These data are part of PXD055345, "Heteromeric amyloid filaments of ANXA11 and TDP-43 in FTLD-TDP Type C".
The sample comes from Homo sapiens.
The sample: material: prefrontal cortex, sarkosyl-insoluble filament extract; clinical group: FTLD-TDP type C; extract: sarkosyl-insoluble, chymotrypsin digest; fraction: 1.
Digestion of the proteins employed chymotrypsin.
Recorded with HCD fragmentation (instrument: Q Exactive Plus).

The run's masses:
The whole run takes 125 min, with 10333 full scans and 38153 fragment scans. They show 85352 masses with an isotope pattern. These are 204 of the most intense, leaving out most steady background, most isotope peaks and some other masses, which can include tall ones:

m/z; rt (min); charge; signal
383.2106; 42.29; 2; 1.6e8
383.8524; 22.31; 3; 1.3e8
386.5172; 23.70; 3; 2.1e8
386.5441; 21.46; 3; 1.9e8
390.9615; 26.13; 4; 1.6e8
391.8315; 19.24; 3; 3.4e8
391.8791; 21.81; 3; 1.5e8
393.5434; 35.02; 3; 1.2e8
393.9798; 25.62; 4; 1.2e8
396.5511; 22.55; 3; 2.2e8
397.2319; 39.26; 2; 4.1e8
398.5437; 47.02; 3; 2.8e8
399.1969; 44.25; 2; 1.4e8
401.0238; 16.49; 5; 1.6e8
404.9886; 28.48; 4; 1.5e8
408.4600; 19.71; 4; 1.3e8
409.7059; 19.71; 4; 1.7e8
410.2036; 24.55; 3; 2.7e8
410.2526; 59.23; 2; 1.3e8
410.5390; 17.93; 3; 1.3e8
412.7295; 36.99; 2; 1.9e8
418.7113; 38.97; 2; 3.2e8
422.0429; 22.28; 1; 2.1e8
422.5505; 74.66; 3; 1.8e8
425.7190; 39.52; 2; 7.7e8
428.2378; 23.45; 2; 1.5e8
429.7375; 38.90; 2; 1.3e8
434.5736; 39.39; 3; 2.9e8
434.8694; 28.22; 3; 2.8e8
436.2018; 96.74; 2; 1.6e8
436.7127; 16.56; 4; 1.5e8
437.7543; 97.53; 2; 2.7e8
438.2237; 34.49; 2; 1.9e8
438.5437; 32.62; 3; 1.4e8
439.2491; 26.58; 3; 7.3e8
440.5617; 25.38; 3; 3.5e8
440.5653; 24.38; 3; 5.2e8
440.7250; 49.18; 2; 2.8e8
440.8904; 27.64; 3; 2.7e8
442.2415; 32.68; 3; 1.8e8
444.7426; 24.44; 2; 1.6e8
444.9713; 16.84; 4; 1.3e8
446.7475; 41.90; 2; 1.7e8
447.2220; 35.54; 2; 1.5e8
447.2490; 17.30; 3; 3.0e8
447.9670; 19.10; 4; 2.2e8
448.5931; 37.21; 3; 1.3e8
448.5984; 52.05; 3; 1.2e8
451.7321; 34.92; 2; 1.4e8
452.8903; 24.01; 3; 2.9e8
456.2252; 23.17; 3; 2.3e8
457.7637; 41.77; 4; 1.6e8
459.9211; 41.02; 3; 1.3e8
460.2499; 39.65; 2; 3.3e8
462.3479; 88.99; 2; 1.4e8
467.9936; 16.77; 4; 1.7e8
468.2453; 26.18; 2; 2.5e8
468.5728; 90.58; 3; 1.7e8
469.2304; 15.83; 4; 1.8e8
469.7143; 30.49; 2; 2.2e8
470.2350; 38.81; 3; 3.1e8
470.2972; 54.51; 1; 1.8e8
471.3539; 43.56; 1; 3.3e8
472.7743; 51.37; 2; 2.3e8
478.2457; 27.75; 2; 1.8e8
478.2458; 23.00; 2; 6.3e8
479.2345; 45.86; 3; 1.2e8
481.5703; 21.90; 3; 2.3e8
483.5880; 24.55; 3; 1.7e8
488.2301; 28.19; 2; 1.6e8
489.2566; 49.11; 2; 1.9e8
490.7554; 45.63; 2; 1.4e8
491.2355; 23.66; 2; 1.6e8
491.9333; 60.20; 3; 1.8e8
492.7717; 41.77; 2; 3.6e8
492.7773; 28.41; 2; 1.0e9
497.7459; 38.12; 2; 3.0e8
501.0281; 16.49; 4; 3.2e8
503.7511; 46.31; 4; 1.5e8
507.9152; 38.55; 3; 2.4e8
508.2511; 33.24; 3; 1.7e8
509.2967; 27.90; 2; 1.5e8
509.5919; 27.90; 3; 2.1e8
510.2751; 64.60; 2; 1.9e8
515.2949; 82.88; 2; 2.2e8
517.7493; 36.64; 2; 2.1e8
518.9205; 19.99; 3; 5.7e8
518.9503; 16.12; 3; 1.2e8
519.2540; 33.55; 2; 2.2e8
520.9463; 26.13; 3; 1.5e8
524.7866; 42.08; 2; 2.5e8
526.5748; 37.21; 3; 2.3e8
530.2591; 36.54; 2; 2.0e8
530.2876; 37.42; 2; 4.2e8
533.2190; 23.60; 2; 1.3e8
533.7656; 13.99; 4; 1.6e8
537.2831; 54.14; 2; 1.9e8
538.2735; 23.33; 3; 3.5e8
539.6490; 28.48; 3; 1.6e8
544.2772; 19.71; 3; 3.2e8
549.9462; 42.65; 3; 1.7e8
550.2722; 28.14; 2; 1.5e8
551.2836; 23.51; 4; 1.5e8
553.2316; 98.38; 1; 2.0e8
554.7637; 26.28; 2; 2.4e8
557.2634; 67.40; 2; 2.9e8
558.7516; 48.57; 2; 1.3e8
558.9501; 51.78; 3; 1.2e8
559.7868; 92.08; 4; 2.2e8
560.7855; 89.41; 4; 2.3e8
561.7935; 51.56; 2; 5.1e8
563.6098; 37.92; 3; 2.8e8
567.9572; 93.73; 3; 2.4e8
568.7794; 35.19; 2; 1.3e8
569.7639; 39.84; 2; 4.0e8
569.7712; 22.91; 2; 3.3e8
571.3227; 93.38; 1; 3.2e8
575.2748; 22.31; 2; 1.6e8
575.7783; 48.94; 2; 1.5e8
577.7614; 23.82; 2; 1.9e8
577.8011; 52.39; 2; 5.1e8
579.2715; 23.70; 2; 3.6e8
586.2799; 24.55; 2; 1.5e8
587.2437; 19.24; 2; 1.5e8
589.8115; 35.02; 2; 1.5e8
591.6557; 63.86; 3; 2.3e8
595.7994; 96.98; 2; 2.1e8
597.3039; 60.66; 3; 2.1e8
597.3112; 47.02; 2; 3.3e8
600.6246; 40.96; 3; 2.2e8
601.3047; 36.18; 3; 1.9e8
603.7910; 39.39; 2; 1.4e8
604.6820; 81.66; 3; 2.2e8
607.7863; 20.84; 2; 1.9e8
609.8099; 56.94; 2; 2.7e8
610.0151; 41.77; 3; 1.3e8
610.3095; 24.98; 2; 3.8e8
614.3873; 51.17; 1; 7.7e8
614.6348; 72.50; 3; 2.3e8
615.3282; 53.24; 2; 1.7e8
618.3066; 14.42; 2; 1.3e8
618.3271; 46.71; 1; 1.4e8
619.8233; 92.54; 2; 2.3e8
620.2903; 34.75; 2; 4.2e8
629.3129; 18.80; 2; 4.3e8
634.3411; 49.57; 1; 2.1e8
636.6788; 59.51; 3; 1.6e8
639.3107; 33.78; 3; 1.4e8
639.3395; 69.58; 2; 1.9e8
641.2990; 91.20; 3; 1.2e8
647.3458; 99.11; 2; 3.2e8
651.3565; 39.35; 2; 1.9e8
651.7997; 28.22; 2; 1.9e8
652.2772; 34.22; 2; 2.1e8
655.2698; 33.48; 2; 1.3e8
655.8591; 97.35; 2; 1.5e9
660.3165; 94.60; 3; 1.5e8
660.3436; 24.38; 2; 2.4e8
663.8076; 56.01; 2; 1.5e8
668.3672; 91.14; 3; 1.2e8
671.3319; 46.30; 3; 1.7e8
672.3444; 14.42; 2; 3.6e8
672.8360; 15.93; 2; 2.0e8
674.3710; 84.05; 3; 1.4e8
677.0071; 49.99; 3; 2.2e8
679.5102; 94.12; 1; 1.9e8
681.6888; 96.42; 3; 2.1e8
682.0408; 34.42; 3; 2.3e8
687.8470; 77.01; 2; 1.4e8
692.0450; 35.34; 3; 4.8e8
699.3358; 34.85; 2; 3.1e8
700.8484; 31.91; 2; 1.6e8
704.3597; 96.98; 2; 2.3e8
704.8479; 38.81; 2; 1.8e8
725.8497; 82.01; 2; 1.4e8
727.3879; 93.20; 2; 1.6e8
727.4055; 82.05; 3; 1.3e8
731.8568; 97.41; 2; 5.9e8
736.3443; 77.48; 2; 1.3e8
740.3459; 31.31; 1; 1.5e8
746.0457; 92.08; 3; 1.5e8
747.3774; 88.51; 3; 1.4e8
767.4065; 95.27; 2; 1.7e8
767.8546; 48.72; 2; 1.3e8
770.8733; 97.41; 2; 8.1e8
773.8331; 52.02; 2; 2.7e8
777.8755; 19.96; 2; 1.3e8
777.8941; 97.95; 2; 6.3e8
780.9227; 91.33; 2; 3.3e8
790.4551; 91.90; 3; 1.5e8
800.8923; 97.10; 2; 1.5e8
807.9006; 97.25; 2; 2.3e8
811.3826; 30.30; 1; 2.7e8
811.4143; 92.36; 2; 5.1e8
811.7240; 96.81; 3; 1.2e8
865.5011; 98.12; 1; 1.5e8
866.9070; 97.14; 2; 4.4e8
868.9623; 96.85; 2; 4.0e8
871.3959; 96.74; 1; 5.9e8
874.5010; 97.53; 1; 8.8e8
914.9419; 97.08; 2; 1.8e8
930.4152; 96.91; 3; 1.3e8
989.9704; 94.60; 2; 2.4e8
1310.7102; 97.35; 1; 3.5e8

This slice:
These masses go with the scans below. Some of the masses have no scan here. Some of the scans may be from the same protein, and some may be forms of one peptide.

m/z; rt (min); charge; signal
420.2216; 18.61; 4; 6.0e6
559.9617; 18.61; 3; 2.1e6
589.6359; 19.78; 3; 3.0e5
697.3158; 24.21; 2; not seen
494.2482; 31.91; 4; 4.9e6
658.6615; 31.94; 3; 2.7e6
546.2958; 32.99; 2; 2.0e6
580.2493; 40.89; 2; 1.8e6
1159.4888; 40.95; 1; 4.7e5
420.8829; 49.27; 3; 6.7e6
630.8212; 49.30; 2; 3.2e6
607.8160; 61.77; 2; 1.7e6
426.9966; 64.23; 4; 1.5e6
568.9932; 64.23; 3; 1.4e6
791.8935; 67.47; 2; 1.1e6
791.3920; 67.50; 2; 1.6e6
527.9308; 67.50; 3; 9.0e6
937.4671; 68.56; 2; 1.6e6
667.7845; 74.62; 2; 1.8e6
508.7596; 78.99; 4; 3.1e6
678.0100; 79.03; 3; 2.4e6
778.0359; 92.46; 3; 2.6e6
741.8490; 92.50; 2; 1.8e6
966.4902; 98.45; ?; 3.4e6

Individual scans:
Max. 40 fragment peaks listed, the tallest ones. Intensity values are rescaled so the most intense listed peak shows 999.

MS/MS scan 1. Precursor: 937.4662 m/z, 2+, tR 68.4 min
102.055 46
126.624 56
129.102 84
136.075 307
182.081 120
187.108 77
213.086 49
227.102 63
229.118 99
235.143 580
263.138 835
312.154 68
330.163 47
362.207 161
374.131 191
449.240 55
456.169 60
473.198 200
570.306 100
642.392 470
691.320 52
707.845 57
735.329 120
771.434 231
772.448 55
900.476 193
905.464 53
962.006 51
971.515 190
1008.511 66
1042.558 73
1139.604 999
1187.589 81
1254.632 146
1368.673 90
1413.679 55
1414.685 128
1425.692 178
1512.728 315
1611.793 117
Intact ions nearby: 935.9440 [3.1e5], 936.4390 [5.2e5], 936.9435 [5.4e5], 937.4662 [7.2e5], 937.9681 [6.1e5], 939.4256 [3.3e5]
Sequence: YVVSGNDPAAEEPSRAVL - firm
Source protein: Microtubule-associated protein 1B (MAP1B, P46821)
Interpreted peaks:
102.055 46 immonium E
126.624 56 unassigned
129.102 84 unassigned
136.075 307 immonium Y
182.081 120 unassigned
187.108 77 internal-VS
213.086 49 internal-DP
227.102 63 internal-EP
229.118 99 unassigned
235.143 580 a2
263.138 835 b2
312.154 68 unassigned
330.163 47 unassigned
362.207 161 b3
374.131 191 internal-SGND
449.240 55 b4
456.169 60 unassigned
473.198 200 unassigned
570.306 100 y11++
642.392 470 y6
691.320 52 unassigned
707.845 57 unassigned
735.329 120 b7
771.434 231 y7
772.448 55 unassigned
900.476 193 y8
905.464 53 unassigned
962.006 51 unassigned
971.515 190 y9
1008.511 66 unassigned
1042.558 73 y10
1139.604 999 y11
1187.589 81 unassigned
1254.632 146 y12
1368.673 90 y13
1413.679 55 unassigned
1414.685 128 unassigned
1425.692 178 y14
1512.728 315 y15
1611.793 117 y16

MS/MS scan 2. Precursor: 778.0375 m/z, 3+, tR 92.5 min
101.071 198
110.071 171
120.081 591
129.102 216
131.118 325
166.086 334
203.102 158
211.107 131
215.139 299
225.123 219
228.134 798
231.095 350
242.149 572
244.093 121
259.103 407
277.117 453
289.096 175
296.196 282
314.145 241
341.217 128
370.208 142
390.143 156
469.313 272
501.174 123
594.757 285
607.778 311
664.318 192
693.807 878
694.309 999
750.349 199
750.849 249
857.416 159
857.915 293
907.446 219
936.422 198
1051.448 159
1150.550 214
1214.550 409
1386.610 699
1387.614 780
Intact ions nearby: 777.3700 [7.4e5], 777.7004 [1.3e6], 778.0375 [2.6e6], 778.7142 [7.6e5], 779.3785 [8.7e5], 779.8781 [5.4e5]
Sequence: GSNMQVTLIPTHDSEVMREW at M+2 - good
Source protein: Microtubule-associated protein 1B (MAP1B, P46821)
Interpreted peaks:
101.071 198 immonium Q
110.071 171 immonium H
120.081 591 unassigned
129.102 216 unassigned
131.118 325 unassigned
166.086 334 unassigned
203.102 158 unassigned
211.107 131 unassigned
215.139 299 unassigned
225.123 219 unassigned
228.134 798 unassigned
231.095 350 unassigned
242.149 572 unassigned
244.093 121 unassigned
259.103 407 b3
277.117 453 unassigned
289.096 175 unassigned
296.196 282 unassigned
314.145 241 unassigned
341.217 128 unassigned
370.208 142 unassigned
390.143 156 b4
469.313 272 unassigned
501.174 123 b5-NH3
594.757 285 y9++
607.778 311 unassigned
664.318 192 unassigned
693.807 878 y11++
694.309 999 y11++ M+1
750.349 199 y12++
750.849 249 y12++ M+1
857.416 159 y14++
857.915 293 y14++ M+1
907.446 219 unassigned
936.422 198 y7
1051.448 159 y8
1150.550 214 unassigned
1214.550 409 unassigned
1386.610 699 y11
1387.614 780 y11 M+1

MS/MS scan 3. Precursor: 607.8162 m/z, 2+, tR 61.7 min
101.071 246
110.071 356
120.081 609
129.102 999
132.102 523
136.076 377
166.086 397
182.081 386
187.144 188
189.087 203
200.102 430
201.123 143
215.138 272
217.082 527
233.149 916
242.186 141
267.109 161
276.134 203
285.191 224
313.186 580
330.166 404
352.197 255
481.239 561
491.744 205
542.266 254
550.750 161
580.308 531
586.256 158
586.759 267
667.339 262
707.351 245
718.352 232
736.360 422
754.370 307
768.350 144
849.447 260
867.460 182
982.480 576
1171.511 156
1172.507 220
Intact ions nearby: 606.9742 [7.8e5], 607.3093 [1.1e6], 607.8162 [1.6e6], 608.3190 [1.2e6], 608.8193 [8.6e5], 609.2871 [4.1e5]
Sequence: ITHEVSSLDTL - firm
Source protein: SRC kinase signaling inhibitor 1 (SRCIN1, Q9C0H9)
Interpreted peaks:
101.071 246 unassigned
110.071 356 immonium H
120.081 609 unassigned
129.102 999 unassigned
132.102 523 y1
136.076 377 unassigned
166.086 397 unassigned
182.081 386 unassigned
187.144 188 a2
189.087 203 internal-DT-CO
200.102 430 unassigned
201.123 143 internal-SL
215.138 272 b2
217.082 527 internal-DT
233.149 916 y2
242.186 141 unassigned
267.109 161 internal-HE
276.134 203 unassigned
285.191 224 unassigned
313.186 580 unassigned
330.166 404 y3-H2O
352.197 255 b3
481.239 561 b4
491.744 205 b9++
542.266 254 b10++
550.750 161 unassigned
580.308 531 b5
586.256 158 unassigned
586.759 267 unassigned
667.339 262 b6
707.351 245 unassigned
718.352 232 unassigned
736.360 422 b7-H2O
754.370 307 b7
768.350 144 unassigned
849.447 260 b8-H2O
867.460 182 b8
982.480 576 b9
1171.511 156 unassigned
1172.507 220 unassigned

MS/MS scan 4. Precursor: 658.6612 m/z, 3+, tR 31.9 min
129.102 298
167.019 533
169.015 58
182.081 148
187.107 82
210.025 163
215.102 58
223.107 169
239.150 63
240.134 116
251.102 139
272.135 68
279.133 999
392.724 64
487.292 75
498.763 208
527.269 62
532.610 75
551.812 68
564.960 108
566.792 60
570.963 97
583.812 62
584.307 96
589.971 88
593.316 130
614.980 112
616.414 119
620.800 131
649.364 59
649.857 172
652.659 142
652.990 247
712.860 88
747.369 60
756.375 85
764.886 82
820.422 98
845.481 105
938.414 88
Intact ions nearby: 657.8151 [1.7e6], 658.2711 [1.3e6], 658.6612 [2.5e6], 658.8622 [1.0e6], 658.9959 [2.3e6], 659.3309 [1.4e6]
Sequence: ERRDVKPDEDLASKAGGM - good
Source protein: SRC kinase signaling inhibitor 1 (SRCIN1, Q9C0H9)
Interpreted peaks:
129.102 298 unassigned
167.019 533 unassigned
169.015 58 unassigned
182.081 148 unassigned
187.107 82 unassigned
210.025 163 unassigned
215.102 58 unassigned
223.107 169 unassigned
239.150 63 unassigned
240.134 116 unassigned
251.102 139 unassigned
272.135 68 unassigned
279.133 999 unassigned
392.724 64 b6++
487.292 75 unassigned
498.763 208 b8++
527.269 62 unassigned
532.610 75 unassigned
551.812 68 unassigned
564.960 108 unassigned
566.792 60 unassigned
570.963 97 unassigned
583.812 62 unassigned
584.307 96 unassigned
589.971 88 unassigned
593.316 130 unassigned
614.980 112 unassigned
616.414 119 unassigned
620.800 131 b10++
649.364 59 unassigned
649.857 172 unassigned
652.659 142 precursor-H2O+++
652.990 247 precursor-NH3+++
712.860 88 b12++
747.369 60 b13-H2O++
756.375 85 b13++
764.886 82 unassigned
820.422 98 b14++
845.481 105 unassigned
938.414 88 unassigned

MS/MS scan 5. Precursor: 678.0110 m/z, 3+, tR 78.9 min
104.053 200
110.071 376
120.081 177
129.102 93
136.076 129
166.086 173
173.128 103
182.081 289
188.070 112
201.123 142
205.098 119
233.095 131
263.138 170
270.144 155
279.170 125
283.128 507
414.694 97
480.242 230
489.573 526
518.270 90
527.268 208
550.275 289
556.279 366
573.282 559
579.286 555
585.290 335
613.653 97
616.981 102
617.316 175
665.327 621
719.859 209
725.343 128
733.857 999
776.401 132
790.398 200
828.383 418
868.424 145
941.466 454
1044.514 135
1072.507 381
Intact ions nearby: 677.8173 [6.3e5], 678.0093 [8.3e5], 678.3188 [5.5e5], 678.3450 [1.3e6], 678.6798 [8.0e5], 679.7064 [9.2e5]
Sequence: GRDLQSSDRLSNHISSLF - good
Source protein: Glucose-6-phosphate 1-dehydrogenase (G6PD, P11413)
Interpreted peaks:
104.053 200 unassigned
110.071 376 immonium H
120.081 177 immonium F
129.102 93 unassigned
136.076 129 unassigned
166.086 173 y1
173.128 103 unassigned
182.081 289 unassigned
188.070 112 unassigned
201.123 142 unassigned
205.098 119 unassigned
233.095 131 unassigned
263.138 170 unassigned
270.144 155 unassigned
279.170 125 y2
283.128 507 unassigned
414.694 97 unassigned
480.242 230 unassigned
489.573 526 unassigned
518.270 90 unassigned
527.268 208 unassigned
550.275 289 unassigned
556.279 366 b10-NH3++
573.282 559 unassigned
579.286 555 unassigned
585.290 335 unassigned
613.653 97 unassigned
616.981 102 unassigned
617.316 175 unassigned
665.327 621 b12++
719.859 209 unassigned
725.343 128 b13-NH3++
733.857 999 b13++
776.401 132 unassigned
790.398 200 b14++
828.383 418 unassigned
868.424 145 b16-H2O++
941.466 454 unassigned
1044.514 135 unassigned
1072.507 381 unassigned

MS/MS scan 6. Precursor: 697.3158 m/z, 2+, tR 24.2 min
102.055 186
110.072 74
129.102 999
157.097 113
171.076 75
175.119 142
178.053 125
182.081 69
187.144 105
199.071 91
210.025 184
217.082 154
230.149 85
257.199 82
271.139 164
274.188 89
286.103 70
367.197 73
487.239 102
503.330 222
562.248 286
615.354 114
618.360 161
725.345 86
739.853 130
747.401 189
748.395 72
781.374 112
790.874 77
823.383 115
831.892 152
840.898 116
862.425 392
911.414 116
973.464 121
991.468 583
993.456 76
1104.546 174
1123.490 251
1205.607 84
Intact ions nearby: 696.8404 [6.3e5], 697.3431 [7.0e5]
Sequence: VGNPDGEGEATKGY - good
Source protein: Glucose-6-phosphate 1-dehydrogenase (G6PD, P11413)
Interpreted peaks:
102.055 186 immonium E
110.072 74 unassigned
129.102 999 a2
157.097 113 b2
171.076 75 unassigned
175.119 142 unassigned
178.053 125 unassigned
182.081 69 y1
187.144 105 unassigned
199.071 91 unassigned
210.025 184 unassigned
217.082 154 unassigned
230.149 85 unassigned
257.199 82 unassigned
271.139 164 b3
274.188 89 unassigned
286.103 70 unassigned
367.197 73 y3
487.239 102 unassigned
503.330 222 unassigned
562.248 286 y11++
615.354 114 unassigned
618.360 161 unassigned
725.345 86 y7
739.853 130 unassigned
747.401 189 unassigned
748.395 72 unassigned
781.374 112 unassigned
790.874 77 unassigned
823.383 115 unassigned
831.892 152 unassigned
840.898 116 unassigned
862.425 392 unassigned
911.414 116 y9
973.464 121 unassigned
991.468 583 unassigned
993.456 76 unassigned
1104.546 174 unassigned
1123.490 251 y11
1205.607 84 unassigned

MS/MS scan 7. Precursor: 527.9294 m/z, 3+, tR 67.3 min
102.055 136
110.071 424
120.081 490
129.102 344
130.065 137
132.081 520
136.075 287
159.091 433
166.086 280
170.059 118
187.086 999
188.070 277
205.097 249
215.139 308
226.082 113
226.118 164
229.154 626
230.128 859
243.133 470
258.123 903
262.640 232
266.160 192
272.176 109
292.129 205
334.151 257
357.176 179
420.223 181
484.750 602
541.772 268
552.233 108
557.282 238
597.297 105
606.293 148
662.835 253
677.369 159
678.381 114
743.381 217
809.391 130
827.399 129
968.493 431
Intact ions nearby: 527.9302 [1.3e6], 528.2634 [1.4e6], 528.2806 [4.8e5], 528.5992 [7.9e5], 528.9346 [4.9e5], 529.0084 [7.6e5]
Sequence: AWLENPQSVHKSW - firm
Source protein: 2-oxoglutarate dehydrogenase-like, mitochondrial (OGDHL, Q9ULD0)
Interpreted peaks:
102.055 136 immonium E
110.071 424 immonium H
120.081 490 unassigned
129.102 344 unassigned
130.065 137 unassigned
132.081 520 unassigned
136.075 287 unassigned
159.091 433 immonium W
166.086 280 unassigned
170.059 118 unassigned
187.086 999 y1-H2O
188.070 277 unassigned
205.097 249 y1
215.139 308 internal-LE-CO
226.082 113 unassigned
226.118 164 internal-PQ
229.154 626 unassigned
230.128 859 a2
243.133 470 internal-LE
258.123 903 b2
262.640 232 unassigned
266.160 192 internal-HK
272.176 109 unassigned
292.129 205 y2
334.151 257 unassigned
357.176 179 internal-LEN
420.223 181 y3
484.750 602 y8++
541.772 268 y9++
552.233 108 unassigned
557.282 238 y4
597.297 105 unassigned
606.293 148 y10++
662.835 253 y11++
677.369 159 internal-PQSVHK
678.381 114 unassigned
743.381 217 y6
809.391 130 unassigned
827.399 129 unassigned
968.493 431 y8

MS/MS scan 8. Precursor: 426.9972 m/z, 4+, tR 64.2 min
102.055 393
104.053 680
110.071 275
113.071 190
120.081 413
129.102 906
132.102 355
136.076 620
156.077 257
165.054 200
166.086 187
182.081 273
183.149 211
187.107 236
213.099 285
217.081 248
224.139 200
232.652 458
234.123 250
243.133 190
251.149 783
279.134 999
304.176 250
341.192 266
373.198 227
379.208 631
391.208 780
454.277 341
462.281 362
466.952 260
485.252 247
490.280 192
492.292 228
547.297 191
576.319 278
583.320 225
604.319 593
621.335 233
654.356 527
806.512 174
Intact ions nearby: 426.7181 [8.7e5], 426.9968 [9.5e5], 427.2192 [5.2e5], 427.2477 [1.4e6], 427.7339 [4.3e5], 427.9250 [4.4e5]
Sequence: LHQIELEKPKPIPY - good
Source protein: Glucose-6-phosphate 1-dehydrogenase (G6PD, P11413)
Interpreted peaks:
102.055 393 immonium E
104.053 680 unassigned
110.071 275 immonium H
113.071 190 unassigned
120.081 413 unassigned
129.102 906 unassigned
132.102 355 unassigned
136.076 620 immonium Y
156.077 257 unassigned
165.054 200 unassigned
166.086 187 unassigned
182.081 273 y1
183.149 211 unassigned
187.107 236 unassigned
213.099 285 unassigned
217.081 248 unassigned
224.139 200 unassigned
232.652 458 unassigned
234.123 250 unassigned
243.133 190 unassigned
251.149 783 b2
279.134 999 y2
304.176 250 unassigned
341.192 266 unassigned
373.198 227 unassigned
379.208 631 b3
391.208 780 unassigned
454.277 341 unassigned
462.281 362 unassigned
466.952 260 unassigned
485.252 247 unassigned
490.280 192 unassigned
492.292 228 b4
547.297 191 unassigned
576.319 278 unassigned
583.320 225 unassigned
604.319 593 unassigned
621.335 233 b5
654.356 527 unassigned
806.512 174 unassigned

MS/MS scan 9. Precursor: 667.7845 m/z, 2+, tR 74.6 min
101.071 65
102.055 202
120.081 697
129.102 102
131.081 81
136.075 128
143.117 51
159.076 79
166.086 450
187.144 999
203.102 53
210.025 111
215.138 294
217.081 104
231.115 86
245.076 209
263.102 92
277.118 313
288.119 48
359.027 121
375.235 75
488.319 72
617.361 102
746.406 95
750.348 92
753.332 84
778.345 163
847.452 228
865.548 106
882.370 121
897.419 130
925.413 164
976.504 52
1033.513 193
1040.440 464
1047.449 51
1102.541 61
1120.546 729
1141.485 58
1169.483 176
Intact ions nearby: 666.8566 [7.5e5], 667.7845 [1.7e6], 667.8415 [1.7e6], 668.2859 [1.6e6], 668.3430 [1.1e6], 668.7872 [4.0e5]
Sequence: GTEGRGGYFDEF - firm
Source protein: Glucose-6-phosphate 1-dehydrogenase (G6PD, P11413)
Interpreted peaks:
101.071 65 unassigned
102.055 202 immonium E
120.081 697 immonium F
129.102 102 unassigned
131.081 81 a2
136.075 128 immonium Y
143.117 51 unassigned
159.076 79 b2
166.086 450 y1
187.144 999 unassigned
203.102 53 unassigned
210.025 111 unassigned
215.138 294 unassigned
217.081 104 unassigned
231.115 86 unassigned
245.076 209 unassigned
263.102 92 unassigned
277.118 313 y2-H2O
288.119 48 b3
359.027 121 unassigned
375.235 75 unassigned
488.319 72 unassigned
617.361 102 unassigned
746.406 95 unassigned
750.348 92 a8
753.332 84 unassigned
778.345 163 b8
847.452 228 unassigned
865.548 106 unassigned
882.370 121 unassigned
897.419 130 a9
925.413 164 b9
976.504 52 unassigned
1033.513 193 unassigned
1040.440 464 b10
1047.449 51 y9
1102.541 61 unassigned
1120.546 729 unassigned
1141.485 58 a11
1169.483 176 b11
Another precursor seems to contribute: TLSGETEELSRL (2+, m/z 667.84): b2 (215.138), y3 (375.235), y4 (488.319), y5 (617.361), y6 (746.406), y7 (847.452), y9 (1033.513), y10 (1120.546)

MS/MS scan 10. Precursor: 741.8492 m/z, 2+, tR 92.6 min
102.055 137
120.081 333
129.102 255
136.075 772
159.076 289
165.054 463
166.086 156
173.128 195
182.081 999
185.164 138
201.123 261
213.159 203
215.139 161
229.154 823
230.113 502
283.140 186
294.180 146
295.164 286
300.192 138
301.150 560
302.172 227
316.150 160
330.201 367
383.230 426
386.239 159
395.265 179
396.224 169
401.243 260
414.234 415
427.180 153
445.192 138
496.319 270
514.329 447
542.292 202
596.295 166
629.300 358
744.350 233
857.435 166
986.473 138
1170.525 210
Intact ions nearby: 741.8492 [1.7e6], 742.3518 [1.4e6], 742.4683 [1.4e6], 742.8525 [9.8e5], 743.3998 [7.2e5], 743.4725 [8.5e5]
Sequence: SAAALQSDLEDSLY - firm
Source protein: SRC kinase signaling inhibitor 1 (SRCIN1, Q9C0H9)
Interpreted peaks:
102.055 137 immonium E
120.081 333 unassigned
129.102 255 unassigned
136.075 772 immonium Y
159.076 289 b2
165.054 463 unassigned
166.086 156 unassigned
173.128 195 internal-SL-CO
182.081 999 y1
185.164 138 unassigned
201.123 261 internal-SL
213.159 203 unassigned
215.139 161 unassigned
229.154 823 unassigned
230.113 502 b3
283.140 186 b4-H2O
294.180 146 unassigned
295.164 286 y2
300.192 138 unassigned
301.150 560 b4
302.172 227 unassigned
316.150 160 internal-SDL
330.201 367 unassigned
383.230 426 unassigned
386.239 159 a5
395.265 179 unassigned
396.224 169 b5-H2O
401.243 260 unassigned
414.234 415 b5
427.180 153 unassigned
445.192 138 internal-SDLE
496.319 270 unassigned
514.329 447 unassigned
542.292 202 b6
596.295 166 unassigned
629.300 358 unassigned
744.350 233 b8
857.435 166 b9
986.473 138 b10
1170.525 210 b12-H2O

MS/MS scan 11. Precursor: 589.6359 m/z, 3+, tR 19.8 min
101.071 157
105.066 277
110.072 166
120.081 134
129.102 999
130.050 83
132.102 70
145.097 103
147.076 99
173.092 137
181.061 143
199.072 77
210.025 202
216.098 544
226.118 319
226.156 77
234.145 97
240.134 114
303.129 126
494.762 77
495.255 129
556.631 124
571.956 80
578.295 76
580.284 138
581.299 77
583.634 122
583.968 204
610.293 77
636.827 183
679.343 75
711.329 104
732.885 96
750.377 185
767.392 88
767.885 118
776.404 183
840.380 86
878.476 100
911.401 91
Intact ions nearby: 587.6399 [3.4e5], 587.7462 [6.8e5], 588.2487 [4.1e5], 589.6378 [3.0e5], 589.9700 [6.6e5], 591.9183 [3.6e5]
Sequence: SQSPKKVTAETDFNKS - firm
Source protein: SRC kinase signaling inhibitor 1 (SRCIN1, Q9C0H9)
Interpreted peaks:
101.071 157 immonium Q
105.066 277 unassigned
110.072 166 unassigned
120.081 134 immonium F
129.102 999 unassigned
130.050 83 unassigned
132.102 70 unassigned
145.097 103 unassigned
147.076 99 unassigned
173.092 137 unassigned
181.061 143 unassigned
199.072 77 b2-NH3
210.025 202 unassigned
216.098 544 b2
226.118 319 unassigned
226.156 77 unassigned
234.145 97 y2
240.134 114 unassigned
303.129 126 b3
494.762 77 unassigned
495.255 129 y4
556.631 124 unassigned
571.956 80 unassigned
578.295 76 unassigned
580.284 138 unassigned
581.299 77 unassigned
583.634 122 precursor-H2O+++
583.968 204 precursor-NH3+++
610.293 77 y5
636.827 183 b12++
679.343 75 unassigned
711.329 104 y6
732.885 96 y13++
750.377 185 unassigned
767.392 88 b14++
767.885 118 y14-NH3++
776.404 183 y14++
840.380 86 y7
878.476 100 unassigned
911.401 91 y8

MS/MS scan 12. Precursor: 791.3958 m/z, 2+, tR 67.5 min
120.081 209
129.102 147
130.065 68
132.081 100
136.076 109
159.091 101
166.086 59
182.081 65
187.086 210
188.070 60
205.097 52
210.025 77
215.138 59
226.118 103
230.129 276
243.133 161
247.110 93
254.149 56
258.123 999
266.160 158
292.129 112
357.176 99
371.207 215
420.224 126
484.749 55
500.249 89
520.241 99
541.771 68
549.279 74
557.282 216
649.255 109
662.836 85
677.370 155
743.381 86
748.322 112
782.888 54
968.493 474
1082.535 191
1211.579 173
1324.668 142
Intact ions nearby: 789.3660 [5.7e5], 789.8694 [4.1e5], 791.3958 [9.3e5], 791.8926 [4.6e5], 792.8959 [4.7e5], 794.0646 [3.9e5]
The same neutral mass as scan 7, in a different charge state and at about the same time. The peaks in common include scan 7's y2, y3, y4, y6, y8, y8++, y9++ and y11++.
Sequence: AWLENPQSVHKSW - firm
Source protein: 2-oxoglutarate dehydrogenase-like, mitochondrial (OGDHL, Q9ULD0)
Interpreted peaks:
120.081 209 unassigned
129.102 147 unassigned
130.065 68 unassigned
132.081 100 unassigned
136.076 109 unassigned
159.091 101 immonium W
166.086 59 unassigned
182.081 65 unassigned
187.086 210 y1-H2O
188.070 60 unassigned
205.097 52 y1
210.025 77 unassigned
215.138 59 internal-LE-CO
226.118 103 internal-PQ
230.129 276 a2
243.133 161 internal-LE
247.110 93 unassigned
254.149 56 unassigned
258.123 999 b2
266.160 158 internal-HK
292.129 112 y2
357.176 99 internal-LEN
371.207 215 b3
420.224 126 y3
484.749 55 y8++
500.249 89 b4
520.241 99 unassigned
541.771 68 y9++
549.279 74 internal-PQSVH
557.282 216 y4
649.255 109 unassigned
662.836 85 y11++
677.370 155 internal-PQSVHK
743.381 86 y6
748.322 112 unassigned
782.888 54 unassigned
968.493 474 y8
1082.535 191 y9
1211.579 173 y10
1324.668 142 y11

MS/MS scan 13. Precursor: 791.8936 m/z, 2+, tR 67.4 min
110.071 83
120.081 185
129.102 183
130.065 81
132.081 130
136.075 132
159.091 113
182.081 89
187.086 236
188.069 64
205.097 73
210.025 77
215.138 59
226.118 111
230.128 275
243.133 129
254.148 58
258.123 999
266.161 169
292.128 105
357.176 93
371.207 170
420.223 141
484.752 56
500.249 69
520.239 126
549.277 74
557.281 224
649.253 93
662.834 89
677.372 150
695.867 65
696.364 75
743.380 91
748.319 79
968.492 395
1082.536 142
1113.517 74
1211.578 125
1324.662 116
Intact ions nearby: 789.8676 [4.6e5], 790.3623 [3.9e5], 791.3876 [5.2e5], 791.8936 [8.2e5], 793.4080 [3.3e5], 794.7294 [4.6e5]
Sequence: AWLENPQSVHKSW at M+1 - firm
Source protein: 2-oxoglutarate dehydrogenase-like, mitochondrial (OGDHL, Q9ULD0)
Interpreted peaks:
110.071 83 immonium H
120.081 185 unassigned
129.102 183 unassigned
130.065 81 unassigned
132.081 130 unassigned
136.075 132 unassigned
159.091 113 immonium W
182.081 89 unassigned
187.086 236 y1-H2O
188.069 64 unassigned
205.097 73 y1
210.025 77 unassigned
215.138 59 internal-LE-CO
226.118 111 internal-PQ
230.128 275 a2
243.133 129 internal-LE
254.148 58 unassigned
258.123 999 b2
266.161 169 internal-HK
292.128 105 y2
357.176 93 internal-LEN
371.207 170 b3
420.223 141 y3
484.752 56 y8++
500.249 69 b4
520.239 126 unassigned
549.277 74 internal-PQSVH
557.281 224 y4
649.253 93 unassigned
662.834 89 y11++
677.372 150 internal-PQSVHK
695.867 65 unassigned
696.364 75 unassigned
743.380 91 y6
748.319 79 unassigned
968.492 395 y8
1082.536 142 y9
1113.517 74 unassigned
1211.578 125 y10
1324.662 116 y11

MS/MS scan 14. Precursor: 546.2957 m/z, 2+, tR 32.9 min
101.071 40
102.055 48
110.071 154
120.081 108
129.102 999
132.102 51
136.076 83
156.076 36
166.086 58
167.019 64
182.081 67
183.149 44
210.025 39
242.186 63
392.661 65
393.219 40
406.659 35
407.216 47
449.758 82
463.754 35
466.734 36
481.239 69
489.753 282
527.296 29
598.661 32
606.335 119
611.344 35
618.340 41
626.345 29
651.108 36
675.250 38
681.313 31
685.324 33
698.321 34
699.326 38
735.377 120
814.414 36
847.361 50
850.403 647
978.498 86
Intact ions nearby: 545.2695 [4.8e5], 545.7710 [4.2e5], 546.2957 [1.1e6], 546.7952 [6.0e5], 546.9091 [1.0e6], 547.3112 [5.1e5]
Sequence: IKDEARNVF - firm
Source protein: SRC kinase signaling inhibitor 1 (SRCIN1, Q9C0H9)
Interpreted peaks:
101.071 40 unassigned
102.055 48 immonium E
110.071 154 unassigned
120.081 108 immonium F
129.102 999 unassigned
132.102 51 unassigned
136.076 83 unassigned
156.076 36 unassigned
166.086 58 y1
167.019 64 unassigned
182.081 67 unassigned
183.149 44 unassigned
210.025 39 unassigned
242.186 63 b2
392.661 65 unassigned
393.219 40 unassigned
406.659 35 unassigned
407.216 47 unassigned
449.758 82 unassigned
463.754 35 b8++
466.734 36 unassigned
481.239 69 y8-NH3++
489.753 282 y8++
527.296 29 unassigned
598.661 32 unassigned
606.335 119 y5
611.344 35 unassigned
618.340 41 unassigned
626.345 29 unassigned
651.108 36 unassigned
675.250 38 unassigned
681.313 31 unassigned
685.324 33 unassigned
698.321 34 unassigned
699.326 38 unassigned
735.377 120 y6
814.414 36 unassigned
847.361 50 unassigned
850.403 647 y7
978.498 86 y8

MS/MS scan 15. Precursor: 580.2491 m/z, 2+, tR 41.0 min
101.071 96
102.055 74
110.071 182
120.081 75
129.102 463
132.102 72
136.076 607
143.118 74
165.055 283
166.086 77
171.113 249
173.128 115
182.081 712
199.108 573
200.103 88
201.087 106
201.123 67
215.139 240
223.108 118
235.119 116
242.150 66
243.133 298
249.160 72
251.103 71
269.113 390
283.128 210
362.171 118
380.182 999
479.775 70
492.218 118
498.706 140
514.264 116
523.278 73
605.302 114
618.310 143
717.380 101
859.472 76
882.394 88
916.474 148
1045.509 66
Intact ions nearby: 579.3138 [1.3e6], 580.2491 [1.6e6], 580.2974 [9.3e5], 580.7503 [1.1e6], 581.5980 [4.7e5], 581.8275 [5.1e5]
Sequence: VAGQYDDAASY - good
Source protein: Glucose-6-phosphate 1-dehydrogenase (G6PD, P11413)
Interpreted peaks:
101.071 96 immonium Q
102.055 74 unassigned
110.071 182 unassigned
120.081 75 unassigned
129.102 463 unassigned
132.102 72 unassigned
136.076 607 immonium Y
143.118 74 a2
165.055 283 unassigned
166.086 77 unassigned
171.113 249 b2
173.128 115 unassigned
182.081 712 y1
199.108 573 unassigned
200.103 88 unassigned
201.087 106 unassigned
201.123 67 unassigned
215.139 240 unassigned
223.108 118 unassigned
235.119 116 unassigned
242.150 66 unassigned
243.133 298 unassigned
249.160 72 unassigned
251.103 71 y2-H2O
269.113 390 y2
283.128 210 unassigned
362.171 118 unassigned
380.182 999 unassigned
479.775 70 unassigned
492.218 118 unassigned
498.706 140 unassigned
514.264 116 unassigned
523.278 73 unassigned
605.302 114 unassigned
618.310 143 unassigned
717.380 101 unassigned
859.472 76 unassigned
882.394 88 unassigned
916.474 148 unassigned
1045.509 66 unassigned

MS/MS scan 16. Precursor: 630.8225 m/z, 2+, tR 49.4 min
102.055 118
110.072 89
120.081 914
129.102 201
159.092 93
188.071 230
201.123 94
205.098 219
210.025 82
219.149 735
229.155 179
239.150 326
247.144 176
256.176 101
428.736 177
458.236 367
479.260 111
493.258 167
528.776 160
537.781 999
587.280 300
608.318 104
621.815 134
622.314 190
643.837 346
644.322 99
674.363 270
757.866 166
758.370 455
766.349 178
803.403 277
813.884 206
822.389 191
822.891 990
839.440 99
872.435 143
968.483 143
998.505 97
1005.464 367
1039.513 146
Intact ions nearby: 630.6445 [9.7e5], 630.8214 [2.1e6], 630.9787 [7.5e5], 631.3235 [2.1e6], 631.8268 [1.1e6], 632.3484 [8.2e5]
Sequence: VRSDELREAW - firm
Source protein: Glucose-6-phosphate 1-dehydrogenase (G6PD, P11413)
Interpreted peaks:
102.055 118 immonium E
110.072 89 unassigned
120.081 914 unassigned
129.102 201 unassigned
159.092 93 immonium W
188.071 230 unassigned
201.123 94 unassigned
205.098 219 y1
210.025 82 unassigned
219.149 735 unassigned
229.155 179 unassigned
239.150 326 b2-NH3
247.144 176 unassigned
256.176 101 b2
428.736 177 b7++
458.236 367 b4
479.260 111 unassigned
493.258 167 b8++
528.776 160 b9++
537.781 999 unassigned
587.280 300 b5
608.318 104 unassigned
621.815 134 precursor-H2O++
622.314 190 precursor-H2O++ M+1
643.837 346 unassigned
644.322 99 unassigned
674.363 270 y5
757.866 166 unassigned
758.370 455 unassigned
766.349 178 unassigned
803.403 277 y6
813.884 206 unassigned
822.389 191 unassigned
822.891 990 unassigned
839.440 99 b7-NH3
872.435 143 unassigned
968.483 143 b8-NH3
998.505 97 unassigned
1005.464 367 y8
1039.513 146 b9-NH3

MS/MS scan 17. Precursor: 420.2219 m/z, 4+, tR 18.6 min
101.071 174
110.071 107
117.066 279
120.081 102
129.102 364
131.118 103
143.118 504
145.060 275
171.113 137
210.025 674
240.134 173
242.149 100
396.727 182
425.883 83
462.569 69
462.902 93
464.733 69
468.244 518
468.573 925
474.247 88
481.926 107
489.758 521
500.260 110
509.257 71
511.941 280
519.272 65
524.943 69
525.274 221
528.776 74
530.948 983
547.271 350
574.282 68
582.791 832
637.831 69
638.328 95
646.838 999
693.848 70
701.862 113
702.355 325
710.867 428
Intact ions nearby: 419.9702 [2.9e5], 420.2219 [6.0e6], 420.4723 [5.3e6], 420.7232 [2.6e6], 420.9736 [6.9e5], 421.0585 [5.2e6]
Sequence: SGLQKADADRKRDAF - firm
Source protein: SRC kinase signaling inhibitor 1 (SRCIN1, Q9C0H9)
Interpreted peaks:
101.071 174 immonium Q
110.071 107 unassigned
117.066 279 a2
120.081 102 immonium F
129.102 364 unassigned
131.118 103 unassigned
143.118 504 internal-GL-CO
145.060 275 b2
171.113 137 internal-GL
210.025 674 unassigned
240.134 173 b3-H2O
242.149 100 internal-LQ
396.727 182 y6++
425.883 83 unassigned
462.569 69 unassigned
462.902 93 unassigned
464.733 69 unassigned
468.244 518 unassigned
468.573 925 unassigned
474.247 88 y12+++
481.926 107 unassigned
489.758 521 y8++
500.260 110 unassigned
509.257 71 unassigned
511.941 280 y13+++
519.272 65 unassigned
524.943 69 unassigned
525.274 221 unassigned
528.776 74 unassigned
530.948 983 y14+++
547.271 350 y9++
574.282 68 y10-NH3++
582.791 832 y10++
637.831 69 y11-H2O++
638.328 95 y11-NH3++
646.838 999 y11++
693.848 70 unassigned
701.862 113 y12-H2O++
702.355 325 y12-NH3++
710.867 428 y12++

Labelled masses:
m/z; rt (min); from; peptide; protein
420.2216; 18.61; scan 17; SGLQKADADRKRDAF; SRCIN1
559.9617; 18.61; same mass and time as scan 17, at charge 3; SGLQKADADRKRDAF; SRCIN1
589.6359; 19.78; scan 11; SQSPKKVTAETDFNKS; SRCIN1
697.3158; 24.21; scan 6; VGNPDGEGEATKGY; G6PD
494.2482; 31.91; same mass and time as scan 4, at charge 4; ERRDVKPDEDLASKAGGM; SRCIN1
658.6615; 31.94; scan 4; ERRDVKPDEDLASKAGGM; SRCIN1
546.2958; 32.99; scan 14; IKDEARNVF; SRCIN1
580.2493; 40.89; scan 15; VAGQYDDAASY; G6PD
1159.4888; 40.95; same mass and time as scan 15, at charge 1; VAGQYDDAASY; G6PD
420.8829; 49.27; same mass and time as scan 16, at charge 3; VRSDELREAW; G6PD
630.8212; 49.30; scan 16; VRSDELREAW; G6PD
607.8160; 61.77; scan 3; ITHEVSSLDTL; SRCIN1
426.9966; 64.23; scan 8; LHQIELEKPKPIPY; G6PD
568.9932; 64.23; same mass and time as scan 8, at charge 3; LHQIELEKPKPIPY; G6PD
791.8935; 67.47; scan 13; AWLENPQSVHKSW at M+1; OGDHL
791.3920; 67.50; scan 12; AWLENPQSVHKSW; OGDHL
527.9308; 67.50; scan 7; AWLENPQSVHKSW; OGDHL
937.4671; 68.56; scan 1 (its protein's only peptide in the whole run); YVVSGNDPAAEEPSRAVL; MAP1B (rests on one peptide)
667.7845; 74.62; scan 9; GTEGRGGYFDEF; G6PD
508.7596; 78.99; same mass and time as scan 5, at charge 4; GRDLQSSDRLSNHISSLF; G6PD
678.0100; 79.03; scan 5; GRDLQSSDRLSNHISSLF; G6PD
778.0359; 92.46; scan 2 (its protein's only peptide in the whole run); GSNMQVTLIPTHDSEVMREW at M+2; MAP1B (rests on one peptide)
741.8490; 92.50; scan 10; SAAALQSDLEDSLY; SRCIN1
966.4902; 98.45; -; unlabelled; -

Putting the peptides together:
- Scans 1 and 2: 2 peptides of Microtubule-associated protein 1B (MAP1B, P46821). These scans cover residues 2385-2402 and 2413-2432 of its 2468 residues.
- Scans 3, 4, 10, 11, 14 and 17: 6 peptides of SRC kinase signaling inhibitor 1 (SRCIN1, Q9C0H9). These scans cover residues 69-83, 196-206, 232-240, 370-387, 439-452 and 842-857 of its 1183 residues.
- Scans 5, 6, 8, 9, 15 and 16: 6 peptides of Glucose-6-phosphate 1-dehydrogenase (G6PD, P11413). These scans cover residues 108-118, 174-191, 242-253, 309-322, 453-462 and 469-482 of its 515 residues.